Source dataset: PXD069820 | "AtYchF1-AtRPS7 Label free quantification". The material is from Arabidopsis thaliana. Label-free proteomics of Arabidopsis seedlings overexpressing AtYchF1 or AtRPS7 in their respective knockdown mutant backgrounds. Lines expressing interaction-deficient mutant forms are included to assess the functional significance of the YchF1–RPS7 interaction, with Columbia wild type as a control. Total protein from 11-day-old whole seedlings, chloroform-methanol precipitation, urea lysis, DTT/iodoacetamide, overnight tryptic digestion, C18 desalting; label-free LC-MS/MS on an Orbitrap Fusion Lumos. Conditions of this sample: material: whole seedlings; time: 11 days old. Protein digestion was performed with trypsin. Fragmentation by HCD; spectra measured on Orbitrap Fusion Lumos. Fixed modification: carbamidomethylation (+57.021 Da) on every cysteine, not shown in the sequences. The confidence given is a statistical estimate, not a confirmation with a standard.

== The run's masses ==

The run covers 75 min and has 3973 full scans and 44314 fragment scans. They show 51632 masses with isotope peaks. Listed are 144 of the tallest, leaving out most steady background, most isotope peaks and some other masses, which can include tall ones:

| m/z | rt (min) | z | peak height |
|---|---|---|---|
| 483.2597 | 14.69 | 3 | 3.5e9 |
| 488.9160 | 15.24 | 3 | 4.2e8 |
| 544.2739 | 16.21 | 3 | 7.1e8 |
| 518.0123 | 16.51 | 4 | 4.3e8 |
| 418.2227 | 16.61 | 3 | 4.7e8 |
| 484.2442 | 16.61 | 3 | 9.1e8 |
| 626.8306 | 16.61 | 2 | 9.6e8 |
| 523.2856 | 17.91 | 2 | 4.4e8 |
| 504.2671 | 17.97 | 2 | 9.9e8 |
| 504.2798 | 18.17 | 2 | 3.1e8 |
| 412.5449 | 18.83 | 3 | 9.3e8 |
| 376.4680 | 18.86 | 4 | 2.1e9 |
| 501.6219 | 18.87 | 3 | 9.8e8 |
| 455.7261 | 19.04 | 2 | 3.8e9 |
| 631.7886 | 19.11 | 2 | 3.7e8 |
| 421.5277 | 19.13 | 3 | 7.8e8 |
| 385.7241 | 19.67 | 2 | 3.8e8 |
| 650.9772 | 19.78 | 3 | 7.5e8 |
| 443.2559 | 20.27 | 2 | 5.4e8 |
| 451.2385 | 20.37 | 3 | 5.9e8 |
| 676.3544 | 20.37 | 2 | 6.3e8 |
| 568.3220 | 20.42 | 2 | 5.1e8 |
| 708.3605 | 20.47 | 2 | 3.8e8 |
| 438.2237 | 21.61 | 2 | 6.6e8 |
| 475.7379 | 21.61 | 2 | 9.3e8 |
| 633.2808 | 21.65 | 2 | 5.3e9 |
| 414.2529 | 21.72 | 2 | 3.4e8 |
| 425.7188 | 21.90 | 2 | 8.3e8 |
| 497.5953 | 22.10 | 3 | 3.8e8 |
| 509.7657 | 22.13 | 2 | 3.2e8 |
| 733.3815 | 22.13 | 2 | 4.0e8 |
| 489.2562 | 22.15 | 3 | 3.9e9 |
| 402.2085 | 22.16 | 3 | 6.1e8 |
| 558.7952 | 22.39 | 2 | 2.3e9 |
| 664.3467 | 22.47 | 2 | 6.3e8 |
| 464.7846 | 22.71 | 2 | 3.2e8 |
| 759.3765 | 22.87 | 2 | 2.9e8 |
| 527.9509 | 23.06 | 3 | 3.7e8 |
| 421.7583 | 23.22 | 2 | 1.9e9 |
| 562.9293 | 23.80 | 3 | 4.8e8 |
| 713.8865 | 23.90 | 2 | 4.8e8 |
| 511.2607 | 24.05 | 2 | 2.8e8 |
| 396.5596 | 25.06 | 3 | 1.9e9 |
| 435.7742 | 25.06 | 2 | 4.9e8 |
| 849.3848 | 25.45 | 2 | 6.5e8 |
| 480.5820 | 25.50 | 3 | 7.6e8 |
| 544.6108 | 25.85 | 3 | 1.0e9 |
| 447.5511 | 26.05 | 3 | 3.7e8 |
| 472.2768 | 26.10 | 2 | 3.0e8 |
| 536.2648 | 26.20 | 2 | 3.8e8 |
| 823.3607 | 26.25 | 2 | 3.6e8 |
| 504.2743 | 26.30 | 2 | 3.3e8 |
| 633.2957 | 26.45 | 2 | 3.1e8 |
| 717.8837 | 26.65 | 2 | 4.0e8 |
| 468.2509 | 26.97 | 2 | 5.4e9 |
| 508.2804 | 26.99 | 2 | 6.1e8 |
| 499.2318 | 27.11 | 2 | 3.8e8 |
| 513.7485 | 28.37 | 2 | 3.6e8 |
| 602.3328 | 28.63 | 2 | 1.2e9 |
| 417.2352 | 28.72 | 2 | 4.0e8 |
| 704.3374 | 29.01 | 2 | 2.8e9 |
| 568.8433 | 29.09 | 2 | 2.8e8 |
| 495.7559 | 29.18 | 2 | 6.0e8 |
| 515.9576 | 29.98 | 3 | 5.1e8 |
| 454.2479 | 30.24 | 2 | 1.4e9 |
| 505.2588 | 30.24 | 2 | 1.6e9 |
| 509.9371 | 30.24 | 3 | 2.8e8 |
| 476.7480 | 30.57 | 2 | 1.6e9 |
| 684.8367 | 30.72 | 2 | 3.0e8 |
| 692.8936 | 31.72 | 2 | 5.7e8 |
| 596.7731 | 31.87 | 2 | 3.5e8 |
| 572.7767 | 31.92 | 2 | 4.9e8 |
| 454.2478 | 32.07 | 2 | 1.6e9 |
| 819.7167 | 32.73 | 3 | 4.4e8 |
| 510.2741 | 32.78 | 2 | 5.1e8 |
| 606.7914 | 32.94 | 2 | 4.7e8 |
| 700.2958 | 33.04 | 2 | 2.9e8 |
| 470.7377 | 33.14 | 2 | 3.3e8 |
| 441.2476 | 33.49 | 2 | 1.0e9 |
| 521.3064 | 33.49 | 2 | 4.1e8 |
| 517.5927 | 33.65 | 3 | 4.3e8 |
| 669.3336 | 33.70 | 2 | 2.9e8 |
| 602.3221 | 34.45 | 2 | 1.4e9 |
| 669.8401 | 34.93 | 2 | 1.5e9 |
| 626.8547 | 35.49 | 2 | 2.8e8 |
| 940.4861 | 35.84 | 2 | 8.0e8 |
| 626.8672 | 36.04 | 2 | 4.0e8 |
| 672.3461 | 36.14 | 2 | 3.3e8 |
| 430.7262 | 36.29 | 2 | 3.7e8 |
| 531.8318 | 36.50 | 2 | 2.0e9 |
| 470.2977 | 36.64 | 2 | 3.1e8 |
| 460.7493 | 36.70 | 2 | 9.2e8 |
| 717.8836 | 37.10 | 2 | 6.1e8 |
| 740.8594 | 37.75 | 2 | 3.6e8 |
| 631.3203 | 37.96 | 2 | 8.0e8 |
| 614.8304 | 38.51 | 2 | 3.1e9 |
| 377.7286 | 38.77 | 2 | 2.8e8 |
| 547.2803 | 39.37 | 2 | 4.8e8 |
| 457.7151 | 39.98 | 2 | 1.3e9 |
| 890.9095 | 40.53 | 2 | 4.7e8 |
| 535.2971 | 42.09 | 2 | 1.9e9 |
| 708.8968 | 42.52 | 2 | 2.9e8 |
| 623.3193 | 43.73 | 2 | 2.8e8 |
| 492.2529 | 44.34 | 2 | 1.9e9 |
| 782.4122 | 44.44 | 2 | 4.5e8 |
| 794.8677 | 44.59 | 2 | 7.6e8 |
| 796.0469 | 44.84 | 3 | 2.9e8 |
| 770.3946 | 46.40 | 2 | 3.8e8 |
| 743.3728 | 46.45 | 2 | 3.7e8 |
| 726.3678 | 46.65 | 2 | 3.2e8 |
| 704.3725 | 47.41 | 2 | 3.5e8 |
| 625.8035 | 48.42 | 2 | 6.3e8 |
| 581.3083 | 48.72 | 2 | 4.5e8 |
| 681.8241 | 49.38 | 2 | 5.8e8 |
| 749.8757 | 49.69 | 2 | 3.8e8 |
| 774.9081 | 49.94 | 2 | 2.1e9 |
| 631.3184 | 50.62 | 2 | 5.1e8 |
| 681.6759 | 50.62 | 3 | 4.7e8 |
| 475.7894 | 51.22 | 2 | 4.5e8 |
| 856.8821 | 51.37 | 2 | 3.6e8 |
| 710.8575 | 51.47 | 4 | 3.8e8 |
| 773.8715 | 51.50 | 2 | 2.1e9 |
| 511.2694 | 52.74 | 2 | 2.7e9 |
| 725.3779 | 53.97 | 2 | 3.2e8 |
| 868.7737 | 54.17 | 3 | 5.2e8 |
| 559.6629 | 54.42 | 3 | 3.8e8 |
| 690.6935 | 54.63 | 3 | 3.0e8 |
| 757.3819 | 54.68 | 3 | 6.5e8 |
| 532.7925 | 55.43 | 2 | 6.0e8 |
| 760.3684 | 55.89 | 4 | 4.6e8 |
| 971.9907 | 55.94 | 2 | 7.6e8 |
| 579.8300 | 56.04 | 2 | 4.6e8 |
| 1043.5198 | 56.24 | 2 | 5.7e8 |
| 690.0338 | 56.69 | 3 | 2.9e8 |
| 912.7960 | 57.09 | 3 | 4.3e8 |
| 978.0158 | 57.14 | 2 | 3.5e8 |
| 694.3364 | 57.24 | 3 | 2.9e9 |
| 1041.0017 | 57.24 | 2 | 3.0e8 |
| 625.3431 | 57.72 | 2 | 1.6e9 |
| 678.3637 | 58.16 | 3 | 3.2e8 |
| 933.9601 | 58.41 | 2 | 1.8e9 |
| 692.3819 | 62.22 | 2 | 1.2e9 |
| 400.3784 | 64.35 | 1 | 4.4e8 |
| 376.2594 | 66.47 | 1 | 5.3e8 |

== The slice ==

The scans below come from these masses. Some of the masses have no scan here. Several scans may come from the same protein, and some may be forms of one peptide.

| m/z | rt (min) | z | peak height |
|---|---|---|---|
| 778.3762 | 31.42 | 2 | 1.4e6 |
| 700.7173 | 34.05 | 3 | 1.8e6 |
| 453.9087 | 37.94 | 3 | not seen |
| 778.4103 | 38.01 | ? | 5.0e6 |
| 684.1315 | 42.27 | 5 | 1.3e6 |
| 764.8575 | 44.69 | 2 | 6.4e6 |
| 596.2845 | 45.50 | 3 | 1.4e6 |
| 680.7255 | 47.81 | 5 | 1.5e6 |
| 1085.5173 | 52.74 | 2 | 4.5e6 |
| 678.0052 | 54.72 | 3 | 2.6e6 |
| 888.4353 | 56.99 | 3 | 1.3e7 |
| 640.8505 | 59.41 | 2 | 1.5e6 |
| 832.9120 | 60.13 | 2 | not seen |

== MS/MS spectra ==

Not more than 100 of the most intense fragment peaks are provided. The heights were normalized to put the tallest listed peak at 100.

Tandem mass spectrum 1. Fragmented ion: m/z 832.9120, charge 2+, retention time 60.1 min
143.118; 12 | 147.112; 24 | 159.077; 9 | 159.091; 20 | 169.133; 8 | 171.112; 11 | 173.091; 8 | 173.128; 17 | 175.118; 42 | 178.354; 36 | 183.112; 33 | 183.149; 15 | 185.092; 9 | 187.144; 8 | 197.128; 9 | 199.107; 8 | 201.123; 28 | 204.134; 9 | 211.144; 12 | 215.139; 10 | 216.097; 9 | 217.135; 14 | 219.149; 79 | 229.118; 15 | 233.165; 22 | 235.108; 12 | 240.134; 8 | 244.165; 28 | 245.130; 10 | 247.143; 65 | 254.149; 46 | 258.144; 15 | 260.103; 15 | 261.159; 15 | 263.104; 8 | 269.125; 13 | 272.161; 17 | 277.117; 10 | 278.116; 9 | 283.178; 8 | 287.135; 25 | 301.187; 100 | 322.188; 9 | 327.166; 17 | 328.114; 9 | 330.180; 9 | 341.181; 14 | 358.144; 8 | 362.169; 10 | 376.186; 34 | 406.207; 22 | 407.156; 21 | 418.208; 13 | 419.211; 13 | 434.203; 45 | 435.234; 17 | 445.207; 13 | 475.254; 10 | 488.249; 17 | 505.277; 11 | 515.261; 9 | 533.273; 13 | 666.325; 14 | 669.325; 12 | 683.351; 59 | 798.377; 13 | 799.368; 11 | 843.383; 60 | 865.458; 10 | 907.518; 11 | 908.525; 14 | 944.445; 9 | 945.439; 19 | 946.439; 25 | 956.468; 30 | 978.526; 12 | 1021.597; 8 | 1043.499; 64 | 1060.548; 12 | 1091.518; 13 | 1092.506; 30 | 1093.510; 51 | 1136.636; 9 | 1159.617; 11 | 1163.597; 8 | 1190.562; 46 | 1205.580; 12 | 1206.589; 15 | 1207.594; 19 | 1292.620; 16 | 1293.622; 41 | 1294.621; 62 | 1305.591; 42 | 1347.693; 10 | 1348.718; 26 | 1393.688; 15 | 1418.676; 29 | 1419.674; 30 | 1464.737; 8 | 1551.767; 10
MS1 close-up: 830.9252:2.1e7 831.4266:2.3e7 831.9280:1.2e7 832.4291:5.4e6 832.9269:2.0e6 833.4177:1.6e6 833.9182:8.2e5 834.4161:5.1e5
Ion assignments: y_1 at 175.118, a_2 at 219.149, b_2 at 247.143, y_2 at 322.188, int. PTY at 362.169, int. FLD at 376.186, b_4 at 475.254, y_5-NH3 at 666.325, y_5 at 683.351, y_6 at 843.383, y_7 at 956.468, y_8 at 1043.499, y_9 at 1190.562, y_10 at 1305.591, y_11 at 1418.676, y_11 iso1 at 1419.674
Interpretation: VFLDFSLCPTYFR, probability 99%

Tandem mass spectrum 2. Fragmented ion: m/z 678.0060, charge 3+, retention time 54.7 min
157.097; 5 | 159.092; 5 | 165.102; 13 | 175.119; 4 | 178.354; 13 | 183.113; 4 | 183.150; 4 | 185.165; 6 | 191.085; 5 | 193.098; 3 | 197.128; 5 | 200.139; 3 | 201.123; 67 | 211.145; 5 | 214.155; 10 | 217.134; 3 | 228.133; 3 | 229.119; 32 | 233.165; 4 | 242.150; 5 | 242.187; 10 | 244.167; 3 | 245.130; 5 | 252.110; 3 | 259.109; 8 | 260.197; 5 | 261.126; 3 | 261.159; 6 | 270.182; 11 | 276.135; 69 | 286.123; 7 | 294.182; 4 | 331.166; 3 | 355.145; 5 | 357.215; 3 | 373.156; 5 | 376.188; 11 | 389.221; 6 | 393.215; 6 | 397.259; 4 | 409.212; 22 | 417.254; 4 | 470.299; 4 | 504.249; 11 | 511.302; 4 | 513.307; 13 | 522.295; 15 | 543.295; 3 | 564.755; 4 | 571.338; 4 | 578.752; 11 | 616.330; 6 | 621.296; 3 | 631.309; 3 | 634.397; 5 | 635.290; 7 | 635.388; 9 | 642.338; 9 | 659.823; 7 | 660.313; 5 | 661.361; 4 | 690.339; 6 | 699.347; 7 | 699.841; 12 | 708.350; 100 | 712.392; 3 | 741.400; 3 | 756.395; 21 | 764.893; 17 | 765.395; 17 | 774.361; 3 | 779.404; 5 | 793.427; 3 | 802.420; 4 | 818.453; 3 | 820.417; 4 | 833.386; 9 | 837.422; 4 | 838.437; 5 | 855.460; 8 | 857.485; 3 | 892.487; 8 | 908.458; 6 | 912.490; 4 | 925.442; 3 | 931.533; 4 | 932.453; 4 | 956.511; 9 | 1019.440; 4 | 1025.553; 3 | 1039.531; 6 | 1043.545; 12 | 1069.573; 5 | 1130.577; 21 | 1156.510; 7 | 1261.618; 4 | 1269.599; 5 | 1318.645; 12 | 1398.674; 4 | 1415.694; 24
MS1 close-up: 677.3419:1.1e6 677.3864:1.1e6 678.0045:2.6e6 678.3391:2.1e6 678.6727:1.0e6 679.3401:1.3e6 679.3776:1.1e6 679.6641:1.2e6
Ion assignments: int. IP-CO at 183.150, a_2 at 201.123, int. IP at 211.145, int. QI-CO at 214.155, b_2 at 229.119, int. QI at 242.150, y_2-H2O at 242.187, int. NH at 252.110, y_2 at 260.197, int. FQ at 276.135, int. PGM at 286.123, int. PGMS at 373.156, b_3 at 376.188, int. IFQ at 389.221, y_3 at 397.259, b_4 at 504.249, y_4 at 511.302, y_11^2 at 631.309, y_5 at 642.338, y_12^2 at 659.823, y_13-H2O^2 at 699.347, y_13-NH3^2 at 699.841, y_13^2 at 708.350, y_6 at 756.395, y_14^2 at 764.893, y_14^2 iso1 at 765.395, y_15-NH3^2 at 820.417, y_7-NH3 at 838.437, y_7 at 855.460, y_8 at 956.511, y_9 at 1043.545, y_10 at 1130.577, y_11 at 1261.618, y_12 at 1318.645, y_13-NH3 at 1398.674, y_13 at 1415.694
Interpretation: DIFQIPGMSSTVNMNHIK, probability 99%

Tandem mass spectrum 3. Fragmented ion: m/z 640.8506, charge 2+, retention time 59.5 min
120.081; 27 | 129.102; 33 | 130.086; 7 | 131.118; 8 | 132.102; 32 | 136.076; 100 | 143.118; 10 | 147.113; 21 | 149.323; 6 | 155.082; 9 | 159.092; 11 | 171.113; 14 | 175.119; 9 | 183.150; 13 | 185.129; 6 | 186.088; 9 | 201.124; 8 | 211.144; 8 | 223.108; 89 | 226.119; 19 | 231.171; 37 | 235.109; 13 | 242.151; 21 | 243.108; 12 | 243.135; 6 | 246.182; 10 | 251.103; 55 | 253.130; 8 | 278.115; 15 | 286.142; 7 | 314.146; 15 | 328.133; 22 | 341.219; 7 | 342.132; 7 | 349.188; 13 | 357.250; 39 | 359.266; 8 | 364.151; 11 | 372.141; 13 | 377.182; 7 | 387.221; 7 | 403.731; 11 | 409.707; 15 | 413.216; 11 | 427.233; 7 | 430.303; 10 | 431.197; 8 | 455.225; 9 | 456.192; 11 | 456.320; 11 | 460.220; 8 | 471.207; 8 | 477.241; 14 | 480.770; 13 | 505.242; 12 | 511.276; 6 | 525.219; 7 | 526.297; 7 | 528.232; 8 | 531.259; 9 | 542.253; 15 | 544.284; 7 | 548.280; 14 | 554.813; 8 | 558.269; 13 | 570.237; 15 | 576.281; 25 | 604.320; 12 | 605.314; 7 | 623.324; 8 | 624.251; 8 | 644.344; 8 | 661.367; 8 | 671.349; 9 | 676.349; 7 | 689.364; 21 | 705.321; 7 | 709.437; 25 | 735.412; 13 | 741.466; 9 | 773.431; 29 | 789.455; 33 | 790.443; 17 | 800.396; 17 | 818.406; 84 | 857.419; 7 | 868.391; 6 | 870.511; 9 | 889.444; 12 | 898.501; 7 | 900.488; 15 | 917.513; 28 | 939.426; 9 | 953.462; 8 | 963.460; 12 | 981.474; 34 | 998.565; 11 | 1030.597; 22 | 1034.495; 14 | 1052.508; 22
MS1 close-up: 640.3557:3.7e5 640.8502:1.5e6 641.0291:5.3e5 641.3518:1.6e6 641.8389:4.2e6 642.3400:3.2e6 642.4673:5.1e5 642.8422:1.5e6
Ion assignments: y_1-H2O at 129.102, y_1-NH3 at 130.086, imm Y at 136.076, y_1 at 147.113, a_2 at 223.108, y_2 at 246.182, b_2 at 251.103, y_3 at 359.266, y_4 at 430.303, int. DMLA at 431.197, y_7 at 789.455, y_8-NH3 at 900.488, y_8 at 917.513, y_9 at 1030.597
Interpretation: SYLQDMLALVK, probability 99%

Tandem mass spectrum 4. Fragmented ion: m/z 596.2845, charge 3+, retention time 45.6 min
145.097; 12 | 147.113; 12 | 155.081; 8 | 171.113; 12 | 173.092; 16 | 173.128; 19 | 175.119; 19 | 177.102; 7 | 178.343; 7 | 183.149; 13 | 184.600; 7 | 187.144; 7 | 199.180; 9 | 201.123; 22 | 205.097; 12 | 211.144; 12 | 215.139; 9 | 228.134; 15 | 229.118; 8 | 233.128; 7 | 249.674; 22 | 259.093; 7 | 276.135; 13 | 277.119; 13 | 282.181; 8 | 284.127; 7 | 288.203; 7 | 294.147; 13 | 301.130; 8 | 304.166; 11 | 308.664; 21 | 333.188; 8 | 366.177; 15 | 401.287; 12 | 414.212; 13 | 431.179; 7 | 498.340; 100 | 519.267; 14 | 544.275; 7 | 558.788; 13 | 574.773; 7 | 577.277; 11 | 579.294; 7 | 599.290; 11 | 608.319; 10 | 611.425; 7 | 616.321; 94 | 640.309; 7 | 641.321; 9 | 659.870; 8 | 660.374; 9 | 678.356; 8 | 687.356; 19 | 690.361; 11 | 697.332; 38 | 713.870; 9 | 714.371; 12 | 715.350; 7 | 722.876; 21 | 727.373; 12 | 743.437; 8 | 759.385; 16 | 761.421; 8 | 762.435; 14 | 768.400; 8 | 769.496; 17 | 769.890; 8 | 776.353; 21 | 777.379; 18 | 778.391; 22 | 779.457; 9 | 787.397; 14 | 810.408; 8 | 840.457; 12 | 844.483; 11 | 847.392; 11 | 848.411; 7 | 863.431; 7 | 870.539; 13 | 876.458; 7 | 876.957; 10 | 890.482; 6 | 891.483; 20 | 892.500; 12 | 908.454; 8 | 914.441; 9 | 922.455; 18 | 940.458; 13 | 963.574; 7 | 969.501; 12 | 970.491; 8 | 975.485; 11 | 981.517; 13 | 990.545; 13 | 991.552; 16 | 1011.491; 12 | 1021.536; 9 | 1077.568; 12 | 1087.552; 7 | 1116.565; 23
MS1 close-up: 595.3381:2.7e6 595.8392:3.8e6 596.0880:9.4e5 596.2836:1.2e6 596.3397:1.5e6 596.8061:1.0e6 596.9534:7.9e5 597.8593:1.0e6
Ion assignments: y_1 at 175.119, b_2 at 301.130, y_5^2 at 308.664, y_3 at 333.188, b_3 at 414.212, y_4 at 519.267, b_4 at 577.277, y_5-NH3 at 599.290, y_5 at 616.321, b_5 at 690.361, b_6-H2O at 759.385, y_6 at 776.353, y_7 at 847.392, b_7-H2O at 922.455, b_7 at 940.458, b_8 at 1011.491
Interpretation: YHLYISYACPWASR, probability 99%

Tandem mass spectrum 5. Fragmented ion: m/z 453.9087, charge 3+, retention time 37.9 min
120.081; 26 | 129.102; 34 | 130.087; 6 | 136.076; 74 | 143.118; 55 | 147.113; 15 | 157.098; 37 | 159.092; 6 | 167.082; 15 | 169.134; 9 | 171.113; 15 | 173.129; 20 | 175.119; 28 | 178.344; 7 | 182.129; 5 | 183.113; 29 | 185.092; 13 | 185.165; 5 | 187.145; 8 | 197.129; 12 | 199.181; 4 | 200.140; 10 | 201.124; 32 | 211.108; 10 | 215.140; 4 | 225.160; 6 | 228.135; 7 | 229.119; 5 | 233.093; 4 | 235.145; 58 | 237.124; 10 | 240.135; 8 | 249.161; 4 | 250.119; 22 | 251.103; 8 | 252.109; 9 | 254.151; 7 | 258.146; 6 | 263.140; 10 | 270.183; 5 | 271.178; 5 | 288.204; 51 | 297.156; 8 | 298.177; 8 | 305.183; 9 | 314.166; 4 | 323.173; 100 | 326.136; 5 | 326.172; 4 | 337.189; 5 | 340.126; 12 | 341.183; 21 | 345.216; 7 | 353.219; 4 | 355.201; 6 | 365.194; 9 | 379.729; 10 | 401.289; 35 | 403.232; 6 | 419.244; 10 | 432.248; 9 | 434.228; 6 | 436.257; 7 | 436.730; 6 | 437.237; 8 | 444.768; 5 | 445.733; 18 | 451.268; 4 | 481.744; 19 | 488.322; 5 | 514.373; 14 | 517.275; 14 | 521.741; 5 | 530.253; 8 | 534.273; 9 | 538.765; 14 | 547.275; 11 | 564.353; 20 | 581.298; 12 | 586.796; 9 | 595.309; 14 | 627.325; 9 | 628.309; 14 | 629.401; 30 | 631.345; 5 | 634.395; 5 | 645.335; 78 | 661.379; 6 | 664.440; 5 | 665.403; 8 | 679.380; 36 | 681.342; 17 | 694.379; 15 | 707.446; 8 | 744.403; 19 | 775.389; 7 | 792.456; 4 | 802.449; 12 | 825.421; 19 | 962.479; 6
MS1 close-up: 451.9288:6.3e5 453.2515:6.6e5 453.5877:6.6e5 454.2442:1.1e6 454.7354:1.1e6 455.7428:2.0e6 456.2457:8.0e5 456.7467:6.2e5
Ion assignments: imm F at 120.081, y_1-H2O at 129.102, y_1-NH3 at 130.087, a_2 at 143.118, y_1 at 147.113, b_2 at 171.113, y_2-H2O at 200.140, y_2-NH3 at 201.124, y_3 at 305.183, y_4 at 434.228, y_8^2 at 481.744, y_9-NH3^2 at 530.253, y_9^2 at 538.765, y_5 at 581.298, y_10-NH3^2 at 586.796, y_10^2 at 595.309, y_6 at 694.379, y_7 at 825.421, y_8 at 962.479
Interpretation: GLINHMLFESAK, probability 99%

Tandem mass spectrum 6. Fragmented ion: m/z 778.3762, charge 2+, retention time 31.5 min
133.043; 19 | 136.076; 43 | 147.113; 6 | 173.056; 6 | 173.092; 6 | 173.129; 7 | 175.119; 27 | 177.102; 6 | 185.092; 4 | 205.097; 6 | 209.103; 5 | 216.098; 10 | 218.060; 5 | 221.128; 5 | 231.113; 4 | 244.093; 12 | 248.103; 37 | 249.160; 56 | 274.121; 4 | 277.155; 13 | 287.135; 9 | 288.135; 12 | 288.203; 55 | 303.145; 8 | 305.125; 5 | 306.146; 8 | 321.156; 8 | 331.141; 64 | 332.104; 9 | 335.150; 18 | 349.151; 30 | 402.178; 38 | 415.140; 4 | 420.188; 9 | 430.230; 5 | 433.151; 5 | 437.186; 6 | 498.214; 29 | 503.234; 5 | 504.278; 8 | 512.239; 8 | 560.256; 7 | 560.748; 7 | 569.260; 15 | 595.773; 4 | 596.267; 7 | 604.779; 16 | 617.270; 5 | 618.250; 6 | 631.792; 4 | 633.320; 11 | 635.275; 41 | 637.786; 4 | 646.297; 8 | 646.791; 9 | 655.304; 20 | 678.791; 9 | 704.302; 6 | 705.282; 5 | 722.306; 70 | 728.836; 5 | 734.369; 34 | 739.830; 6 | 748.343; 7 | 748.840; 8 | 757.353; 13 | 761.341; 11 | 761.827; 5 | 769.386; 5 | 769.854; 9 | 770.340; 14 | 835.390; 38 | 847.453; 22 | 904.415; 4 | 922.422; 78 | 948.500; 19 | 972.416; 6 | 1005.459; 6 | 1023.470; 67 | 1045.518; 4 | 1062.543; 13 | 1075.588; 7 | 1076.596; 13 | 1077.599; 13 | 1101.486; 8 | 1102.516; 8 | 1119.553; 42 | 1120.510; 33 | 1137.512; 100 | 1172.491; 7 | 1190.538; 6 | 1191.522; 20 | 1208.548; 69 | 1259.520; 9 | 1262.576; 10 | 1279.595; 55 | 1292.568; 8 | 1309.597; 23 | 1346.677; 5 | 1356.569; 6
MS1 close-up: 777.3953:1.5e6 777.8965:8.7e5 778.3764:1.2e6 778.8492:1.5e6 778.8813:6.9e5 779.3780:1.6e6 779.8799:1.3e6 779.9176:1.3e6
Ion assignments: imm C(cam) at 133.043, imm Y at 136.076, y_1 at 175.119, a_2 at 249.160, b_2 at 277.155, y_2 at 288.203, int. CGN at 332.104, int. NTLT at 430.230, int. CGNT at 433.151, b_3 at 437.186, y_4 at 504.278, y_11-NH3^2 at 631.792, y_5 at 633.320, y_6 at 734.369, y_7 at 847.453, y_8 at 948.500, y_9-NH3 at 1045.518, y_9 at 1062.543, y_11-NH3 at 1262.576, y_11 at 1279.595
Interpretation: YICGNTLTETDIR, probability 99%

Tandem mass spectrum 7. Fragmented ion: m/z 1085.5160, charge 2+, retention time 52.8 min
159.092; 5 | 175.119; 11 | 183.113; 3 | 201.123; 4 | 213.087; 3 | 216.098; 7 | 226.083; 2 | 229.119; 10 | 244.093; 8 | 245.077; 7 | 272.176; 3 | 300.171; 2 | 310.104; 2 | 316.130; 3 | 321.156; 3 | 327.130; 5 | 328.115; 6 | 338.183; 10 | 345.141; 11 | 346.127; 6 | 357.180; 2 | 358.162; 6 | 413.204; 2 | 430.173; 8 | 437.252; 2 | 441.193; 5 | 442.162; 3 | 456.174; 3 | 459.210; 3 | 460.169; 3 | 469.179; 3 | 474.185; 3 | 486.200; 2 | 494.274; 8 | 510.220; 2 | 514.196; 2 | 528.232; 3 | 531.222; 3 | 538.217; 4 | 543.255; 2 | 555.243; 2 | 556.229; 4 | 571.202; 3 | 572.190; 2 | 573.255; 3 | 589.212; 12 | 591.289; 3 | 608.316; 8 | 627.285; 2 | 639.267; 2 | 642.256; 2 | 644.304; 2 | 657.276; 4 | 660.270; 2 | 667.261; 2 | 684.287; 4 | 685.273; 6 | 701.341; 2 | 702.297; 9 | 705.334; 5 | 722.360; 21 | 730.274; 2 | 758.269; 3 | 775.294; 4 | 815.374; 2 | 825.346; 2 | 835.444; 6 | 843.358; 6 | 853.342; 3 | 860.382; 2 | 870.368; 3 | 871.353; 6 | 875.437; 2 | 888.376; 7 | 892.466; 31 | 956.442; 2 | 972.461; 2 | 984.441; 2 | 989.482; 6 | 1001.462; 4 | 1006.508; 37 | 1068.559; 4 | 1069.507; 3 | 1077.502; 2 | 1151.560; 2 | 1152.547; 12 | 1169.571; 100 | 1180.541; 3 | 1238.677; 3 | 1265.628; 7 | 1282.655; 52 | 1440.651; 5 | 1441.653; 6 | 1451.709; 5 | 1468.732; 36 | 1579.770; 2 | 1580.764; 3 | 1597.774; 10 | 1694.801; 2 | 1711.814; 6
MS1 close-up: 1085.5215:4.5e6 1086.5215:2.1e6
Ion assignments: imm W at 159.092, y_1 at 175.119, a_2 at 201.123, int. TN at 216.098, int. NE-H2O at 226.083, b_2 at 229.119, int. NE at 244.093, int. DE at 245.077, int. WI-CO at 272.176, int. WI at 300.171, int. EW at 316.130, y_2-NH3 at 321.156, int. ETN-H2O at 327.130, int. DET-H2O at 328.115, y_2 at 338.183, int. ETN at 345.141, int. DET at 346.127, b_3 at 358.162, int. NEW at 430.173, y_3 at 437.252, b_4 at 459.210, int. DETN at 460.169, int. ETNE at 474.185, y_4 at 494.274, int. TNEW at 531.222, int. NEWI at 543.255, b_5-H2O at 555.243, b_5-NH3 at 556.229, b_5 at 573.255, y_5-NH3 at 591.289, y_5 at 608.316, b_6-H2O at 684.287, b_6-NH3 at 685.273, b_6 at 702.297, y_6-NH3 at 705.334, y_6 at 722.360, y_7 at 835.444, a_7 at 860.382, b_7-H2O at 870.368, b_7-NH3 at 871.353, y_8-NH3 at 875.437, b_7 at 888.376, y_8 at 892.466, b_8-NH3 at 984.441, y_9-NH3 at 989.482, b_8 at 1001.462, y_9 at 1006.508, y_10-NH3 at 1152.547, y_10 at 1169.571, y_11-NH3 at 1265.628, y_11 at 1282.655, y_12-NH3 at 1451.709, y_12 at 1468.732, y_13-H2O at 1579.770, y_13-NH3 at 1580.764, y_13 at 1597.774, y_14-NH3 at 1694.801, y_14 at 1711.814
Interpretation: IDETNEWIYNGINNGVYR, probability 99%

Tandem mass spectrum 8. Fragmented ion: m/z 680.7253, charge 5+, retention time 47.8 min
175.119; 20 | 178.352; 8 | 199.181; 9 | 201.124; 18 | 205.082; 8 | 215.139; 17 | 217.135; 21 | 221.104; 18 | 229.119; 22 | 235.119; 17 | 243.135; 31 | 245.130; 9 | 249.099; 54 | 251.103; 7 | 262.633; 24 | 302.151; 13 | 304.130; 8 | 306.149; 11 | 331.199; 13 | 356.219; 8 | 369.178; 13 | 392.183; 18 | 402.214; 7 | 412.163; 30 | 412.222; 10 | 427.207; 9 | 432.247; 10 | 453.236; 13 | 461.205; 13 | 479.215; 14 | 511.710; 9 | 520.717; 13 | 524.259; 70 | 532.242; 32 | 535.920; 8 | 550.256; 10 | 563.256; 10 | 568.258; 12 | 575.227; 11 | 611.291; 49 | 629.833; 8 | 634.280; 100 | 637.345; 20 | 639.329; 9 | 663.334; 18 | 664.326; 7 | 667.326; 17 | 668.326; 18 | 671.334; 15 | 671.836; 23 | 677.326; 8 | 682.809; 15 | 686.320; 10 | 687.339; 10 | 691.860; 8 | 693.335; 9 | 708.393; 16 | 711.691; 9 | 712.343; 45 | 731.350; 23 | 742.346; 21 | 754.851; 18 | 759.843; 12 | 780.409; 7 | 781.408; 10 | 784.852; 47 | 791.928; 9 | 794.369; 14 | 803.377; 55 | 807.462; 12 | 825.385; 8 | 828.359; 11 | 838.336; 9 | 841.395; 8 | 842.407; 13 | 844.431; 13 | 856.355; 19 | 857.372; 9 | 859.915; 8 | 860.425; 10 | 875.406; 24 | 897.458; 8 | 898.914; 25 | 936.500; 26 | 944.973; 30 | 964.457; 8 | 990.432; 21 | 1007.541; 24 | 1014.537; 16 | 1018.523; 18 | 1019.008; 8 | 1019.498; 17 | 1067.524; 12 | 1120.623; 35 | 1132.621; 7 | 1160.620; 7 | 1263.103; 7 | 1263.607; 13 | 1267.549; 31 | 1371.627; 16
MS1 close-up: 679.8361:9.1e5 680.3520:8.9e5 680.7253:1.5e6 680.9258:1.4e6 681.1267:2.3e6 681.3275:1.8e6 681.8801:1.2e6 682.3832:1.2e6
Ion assignments: y_1 at 175.119, int. SI at 201.124, int. PF-CO at 217.135, a_2 at 221.104, int. ID at 229.119, int. HP at 235.119, int. PF at 245.130, b_2 at 249.099, y_4^2 at 262.633, int. PFG at 302.151, y_5^2 at 306.149, int. IDY at 392.183, b_3 at 412.163, int. PSIN at 412.222, y_3 at 427.207, b_9-H2O^2 at 511.710, b_9^2 at 520.717, y_4 at 524.259, y_14^3 at 535.920, b_10-H2O^2 at 568.258, b_4 at 575.227, y_5 at 611.291, b_11^2 at 634.280, parent-NH3^5 at 677.326, b_12^2 at 682.809, y_12^2 at 686.320, y_19^3 at 711.691, y_6 at 712.343, y_13^2 at 754.851, b_14^2 at 784.852, y_14-H2O^2 at 794.369, y_14^2 at 803.377, b_7-H2O at 838.336, b_15^2 at 841.395, b_23^3 at 842.407, y_15^2 at 859.915, y_7 at 875.406, y_17^2 at 944.973, y_8 at 990.432, b_23^2 at 1263.103, b_23^2 iso1 at 1263.607, b_11 at 1267.549, y_12 at 1371.627
Interpretation: (pyro)-QHYYGSHPSINPFGIIPHGPNIDYTSPHDR, probability 99%

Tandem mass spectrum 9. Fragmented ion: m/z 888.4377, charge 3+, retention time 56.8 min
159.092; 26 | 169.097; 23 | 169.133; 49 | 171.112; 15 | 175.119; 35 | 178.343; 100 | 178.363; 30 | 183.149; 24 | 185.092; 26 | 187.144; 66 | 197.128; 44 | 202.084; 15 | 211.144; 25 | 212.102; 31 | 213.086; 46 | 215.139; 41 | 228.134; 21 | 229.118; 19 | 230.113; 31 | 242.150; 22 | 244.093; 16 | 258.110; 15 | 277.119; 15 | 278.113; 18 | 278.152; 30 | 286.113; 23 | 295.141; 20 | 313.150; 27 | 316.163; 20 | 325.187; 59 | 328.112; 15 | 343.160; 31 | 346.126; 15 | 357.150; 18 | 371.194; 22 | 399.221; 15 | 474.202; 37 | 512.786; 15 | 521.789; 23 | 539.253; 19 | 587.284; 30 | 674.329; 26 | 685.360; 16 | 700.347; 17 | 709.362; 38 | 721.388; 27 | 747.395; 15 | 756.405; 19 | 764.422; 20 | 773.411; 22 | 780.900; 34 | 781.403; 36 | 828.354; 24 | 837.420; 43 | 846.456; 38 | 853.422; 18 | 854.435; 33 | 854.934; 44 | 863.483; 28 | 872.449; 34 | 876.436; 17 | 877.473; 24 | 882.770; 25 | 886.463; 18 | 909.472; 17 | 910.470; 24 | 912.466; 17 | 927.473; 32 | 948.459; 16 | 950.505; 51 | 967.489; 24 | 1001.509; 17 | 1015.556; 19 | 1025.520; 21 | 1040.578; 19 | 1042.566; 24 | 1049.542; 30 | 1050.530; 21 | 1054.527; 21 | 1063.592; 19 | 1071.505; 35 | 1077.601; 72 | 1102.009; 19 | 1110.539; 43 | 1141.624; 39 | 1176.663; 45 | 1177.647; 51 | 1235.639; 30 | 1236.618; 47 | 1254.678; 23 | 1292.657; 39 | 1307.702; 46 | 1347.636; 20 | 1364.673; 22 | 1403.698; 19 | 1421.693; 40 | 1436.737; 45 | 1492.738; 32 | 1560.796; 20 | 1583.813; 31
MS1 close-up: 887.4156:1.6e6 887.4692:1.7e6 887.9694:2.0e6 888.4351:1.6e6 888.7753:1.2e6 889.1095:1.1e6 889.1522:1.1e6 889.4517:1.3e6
Ion assignments: b_2-H2O at 212.102, b_2-NH3 at 213.086, b_2 at 230.113, b_3-H2O at 313.150, y_7 at 721.388, b_8-H2O at 828.354, y_8 at 877.473, parent-NH3^3 at 882.770, y_16^2 at 909.472, y_10 at 1077.601, y_20-NH3^2 at 1102.009, y_20^2 at 1110.539, y_11 at 1176.663, y_12 at 1307.702, y_13 at 1436.737, y_14 at 1583.813
Interpretation: QTTIGTEDSFFEMVSIRPGGVYTK, probability 90%

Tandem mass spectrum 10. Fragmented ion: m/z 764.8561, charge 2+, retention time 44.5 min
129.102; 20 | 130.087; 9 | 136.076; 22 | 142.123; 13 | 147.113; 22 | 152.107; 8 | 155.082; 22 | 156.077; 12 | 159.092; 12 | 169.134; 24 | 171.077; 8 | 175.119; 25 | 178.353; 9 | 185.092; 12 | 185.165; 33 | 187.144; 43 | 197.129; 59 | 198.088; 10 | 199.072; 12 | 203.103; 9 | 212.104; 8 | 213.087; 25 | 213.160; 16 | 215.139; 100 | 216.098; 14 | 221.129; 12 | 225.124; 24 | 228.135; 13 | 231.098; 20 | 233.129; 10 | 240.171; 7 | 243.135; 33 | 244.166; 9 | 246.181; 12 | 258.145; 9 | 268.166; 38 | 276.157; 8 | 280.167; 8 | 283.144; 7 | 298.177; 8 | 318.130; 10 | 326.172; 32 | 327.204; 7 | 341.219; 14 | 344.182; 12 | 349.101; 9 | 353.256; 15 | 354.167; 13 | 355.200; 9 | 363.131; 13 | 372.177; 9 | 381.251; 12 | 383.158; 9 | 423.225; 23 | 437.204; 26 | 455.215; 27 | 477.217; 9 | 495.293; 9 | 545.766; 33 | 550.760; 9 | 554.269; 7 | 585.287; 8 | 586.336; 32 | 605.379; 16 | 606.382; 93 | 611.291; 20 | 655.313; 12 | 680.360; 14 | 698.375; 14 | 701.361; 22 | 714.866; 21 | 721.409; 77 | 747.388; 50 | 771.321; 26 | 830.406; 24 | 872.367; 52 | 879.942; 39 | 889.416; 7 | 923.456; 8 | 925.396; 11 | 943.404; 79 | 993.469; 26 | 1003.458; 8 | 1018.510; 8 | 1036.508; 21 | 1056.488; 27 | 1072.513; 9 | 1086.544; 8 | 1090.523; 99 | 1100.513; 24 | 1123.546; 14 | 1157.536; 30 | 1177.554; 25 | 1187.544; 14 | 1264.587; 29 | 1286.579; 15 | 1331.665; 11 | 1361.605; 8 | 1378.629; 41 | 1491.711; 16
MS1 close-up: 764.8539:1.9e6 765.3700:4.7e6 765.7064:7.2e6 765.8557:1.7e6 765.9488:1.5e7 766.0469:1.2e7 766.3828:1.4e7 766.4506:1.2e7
Ion assignments: y_1-H2O at 129.102, y_1-NH3 at 130.087, y_1 at 147.113, a_2 at 215.139, b_2-H2O at 225.124, b_2 at 243.135, y_2-H2O at 258.145, y_2 at 276.157, a_3 at 344.182, int. CGM at 349.101, b_3-H2O at 354.167, b_3 at 372.177, y_3 at 423.225, b_4-H2O at 455.215, y_4 at 554.269, y_5 at 611.291, y_6 at 771.321, y_7 at 872.367, y_8-H2O at 925.396, y_8 at 943.404, y_9 at 1056.488, y_10 at 1157.536, y_11 at 1286.579
Interpretation: ELETLATCGMFEK, probability 99%

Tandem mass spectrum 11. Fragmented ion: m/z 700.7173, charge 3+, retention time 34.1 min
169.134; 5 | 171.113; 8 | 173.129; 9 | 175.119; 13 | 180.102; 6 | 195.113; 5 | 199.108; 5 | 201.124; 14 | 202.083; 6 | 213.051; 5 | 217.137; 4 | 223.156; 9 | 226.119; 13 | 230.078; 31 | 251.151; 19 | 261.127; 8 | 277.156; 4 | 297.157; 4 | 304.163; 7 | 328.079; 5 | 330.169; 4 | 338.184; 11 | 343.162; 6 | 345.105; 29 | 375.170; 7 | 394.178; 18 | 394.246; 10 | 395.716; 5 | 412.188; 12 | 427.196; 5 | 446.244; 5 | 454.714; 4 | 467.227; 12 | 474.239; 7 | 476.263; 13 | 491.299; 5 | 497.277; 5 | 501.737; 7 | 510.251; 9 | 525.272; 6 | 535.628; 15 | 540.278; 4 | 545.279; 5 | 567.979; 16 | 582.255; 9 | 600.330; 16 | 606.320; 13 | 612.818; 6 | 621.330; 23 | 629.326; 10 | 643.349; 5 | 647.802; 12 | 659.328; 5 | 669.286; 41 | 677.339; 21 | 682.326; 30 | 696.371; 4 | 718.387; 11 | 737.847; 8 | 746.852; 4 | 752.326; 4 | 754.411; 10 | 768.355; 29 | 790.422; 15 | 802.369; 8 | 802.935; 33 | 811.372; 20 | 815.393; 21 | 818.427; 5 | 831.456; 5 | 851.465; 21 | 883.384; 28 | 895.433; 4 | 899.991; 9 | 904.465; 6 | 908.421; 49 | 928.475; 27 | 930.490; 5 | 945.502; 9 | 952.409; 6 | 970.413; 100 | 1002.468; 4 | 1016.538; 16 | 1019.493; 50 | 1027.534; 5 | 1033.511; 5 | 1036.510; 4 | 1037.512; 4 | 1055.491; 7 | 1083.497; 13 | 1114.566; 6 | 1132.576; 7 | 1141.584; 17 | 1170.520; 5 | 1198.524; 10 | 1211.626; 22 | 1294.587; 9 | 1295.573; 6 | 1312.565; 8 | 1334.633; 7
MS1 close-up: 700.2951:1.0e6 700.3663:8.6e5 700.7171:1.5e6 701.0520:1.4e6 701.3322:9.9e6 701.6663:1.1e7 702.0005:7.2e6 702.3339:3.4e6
Ion assignments: a_2 at 173.129, y_1 at 175.119, b_2 at 201.124, y_17^3 at 600.330, y_11^2 at 606.320, y_14^2 at 754.411, b_16-NH3^2 at 790.422, y_15^2 at 802.935, y_16^2 at 851.465, y_17^2 at 899.991, y_8 at 930.490, y_10 at 1114.566, y_11 at 1211.626
Interpretation: TVTPPPPAKPPSPDITITDR, probability 90%

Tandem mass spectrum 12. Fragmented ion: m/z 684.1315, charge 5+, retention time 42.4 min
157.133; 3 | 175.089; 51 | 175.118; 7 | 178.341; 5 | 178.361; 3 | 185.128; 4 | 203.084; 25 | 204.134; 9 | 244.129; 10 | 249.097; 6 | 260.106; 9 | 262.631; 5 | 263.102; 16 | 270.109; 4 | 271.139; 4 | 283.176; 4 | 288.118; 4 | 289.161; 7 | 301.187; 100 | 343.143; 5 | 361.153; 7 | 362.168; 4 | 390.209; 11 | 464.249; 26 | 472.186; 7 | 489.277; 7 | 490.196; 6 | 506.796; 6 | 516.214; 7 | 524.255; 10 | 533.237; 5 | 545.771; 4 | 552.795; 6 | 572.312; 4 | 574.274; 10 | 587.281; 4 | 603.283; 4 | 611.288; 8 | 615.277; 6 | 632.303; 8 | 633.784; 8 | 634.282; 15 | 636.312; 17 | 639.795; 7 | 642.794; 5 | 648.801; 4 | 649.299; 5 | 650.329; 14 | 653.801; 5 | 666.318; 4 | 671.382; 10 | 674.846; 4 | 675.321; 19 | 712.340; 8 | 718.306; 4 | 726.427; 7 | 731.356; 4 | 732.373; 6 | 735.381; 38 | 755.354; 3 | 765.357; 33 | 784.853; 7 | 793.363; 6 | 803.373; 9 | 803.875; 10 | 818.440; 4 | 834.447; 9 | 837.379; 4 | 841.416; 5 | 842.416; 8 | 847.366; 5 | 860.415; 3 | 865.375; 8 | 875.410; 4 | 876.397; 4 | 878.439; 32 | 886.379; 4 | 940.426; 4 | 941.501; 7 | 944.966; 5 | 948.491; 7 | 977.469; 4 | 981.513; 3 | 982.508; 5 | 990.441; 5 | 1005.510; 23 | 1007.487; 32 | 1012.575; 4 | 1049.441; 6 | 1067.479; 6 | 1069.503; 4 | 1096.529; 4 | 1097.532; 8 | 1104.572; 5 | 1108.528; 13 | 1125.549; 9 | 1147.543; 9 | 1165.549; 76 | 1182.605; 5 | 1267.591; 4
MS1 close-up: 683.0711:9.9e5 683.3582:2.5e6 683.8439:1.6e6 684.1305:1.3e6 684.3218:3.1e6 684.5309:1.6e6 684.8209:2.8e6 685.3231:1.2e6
Compared with scan 8, the neutral mass is about 17.03 Da heavier. Shared peaks include scan 8's y_4, y_4^2, y_5, y_6, y_7, y_8, y_14^2 and y_17^2. Moved by the same mass, divided by the ion's charge: scan 8's b_11^2 to 642.794, b_14^2 to 793.363.
Ion assignments: y_1 at 175.118, b_2-NH3 at 249.097, y_4^2 at 262.631, b_4-NH3^2 at 288.118, y_4 at 524.255, y_5 at 611.288, b_11-H2O^2 at 633.784, b_11-NH3^2 at 634.282, b_11^2 at 642.794, y_11-H2O^2 at 648.801, y_11-NH3^2 at 649.299, y_6 at 712.340, b_6-H2O at 718.306, b_14-NH3^2 at 784.853, b_14^2 at 793.363, y_14^2 at 803.373, y_14^2 iso1 at 803.875, y_7 at 875.410, y_17^2 at 944.966, y_8 at 990.441
Interpretation: QHYYGSHPSINPFGIIPHGPNIDYTSPHDR, probability 90%
Another precursor seems to contribute: AMGTEIDWYPGK [z=2] - b_2 at 203.084, y_2 at 204.134, b_3 at 260.106, y_3 at 301.187, b_4 at 361.153, y_4 at 464.249, b_5 at 490.196, b_6 at 603.283, y_5 at 650.329, y_6 at 765.357, y_7 at 878.439, y_8 at 1007.487, y_9 at 1108.528, y_10 at 1165.549

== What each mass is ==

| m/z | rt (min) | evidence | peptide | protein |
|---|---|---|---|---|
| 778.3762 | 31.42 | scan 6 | YICGNTLTETDIR | GST C-terminal domain-containing protein (A0A5S9XUX5) |
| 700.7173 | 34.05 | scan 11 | TVTPPPPAKPPSPDITITDR | CYP28 |
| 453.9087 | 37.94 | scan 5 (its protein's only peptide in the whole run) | GLINHMLFESAK | Complex 1 LYR protein domain-containing protein (Q9LUU1) (rests on one peptide) |
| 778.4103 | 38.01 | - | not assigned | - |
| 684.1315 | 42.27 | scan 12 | QHYYGSHPSINPFGIIPHGPNIDYTSPHDR | GST C-terminal domain-containing protein (A0A5S9XUX5) |
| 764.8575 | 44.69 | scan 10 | ELETLATCGMFEK | TOC75-3 |
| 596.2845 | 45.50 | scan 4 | YHLYISYACPWASR | GST C-terminal domain-containing protein (A0A5S9XUX5) |
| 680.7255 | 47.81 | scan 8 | (pyro)-QHYYGSHPSINPFGIIPHGPNIDYTSPHDR | GST C-terminal domain-containing protein (A0A5S9XUX5) |
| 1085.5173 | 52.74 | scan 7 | IDETNEWIYNGINNGVYR | GST C-terminal domain-containing protein (A0A5S9XUX5) |
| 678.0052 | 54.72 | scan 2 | DIFQIPGMSSTVNMNHIK | GST C-terminal domain-containing protein (A0A5S9XUX5) |
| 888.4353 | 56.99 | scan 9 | QTTIGTEDSFFEMVSIRPGGVYTK | TOC75-3 |
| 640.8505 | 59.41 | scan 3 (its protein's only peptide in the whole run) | SYLQDMLALVK | QCR7-2 (rests on one peptide) |
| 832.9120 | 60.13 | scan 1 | VFLDFSLCPTYFR | CYP28 |

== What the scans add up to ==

- Scans 1 and 11: 2 peptides of Peptidyl-prolyl cis-trans isomerase CYP28, chloroplastic (CYP28, O65220). These scans cover residues 25-57 of its 281 residues.
- Scans 2, 4, 6, 7, 8 and 12: 5 peptides of GST C-terminal domain-containing protein (C24_LOCUS18602, A0A5S9XUX5). These scans cover residues 72-85, 207-224, 257-269 and 330-377 of its 382 residues.
- Scans 9 and 10: 2 peptides of Protein TOC75-3, chloroplastic (TOC75-3, Q9STE8). These scans cover residues 183-206 and 212-224 of its 818 residues.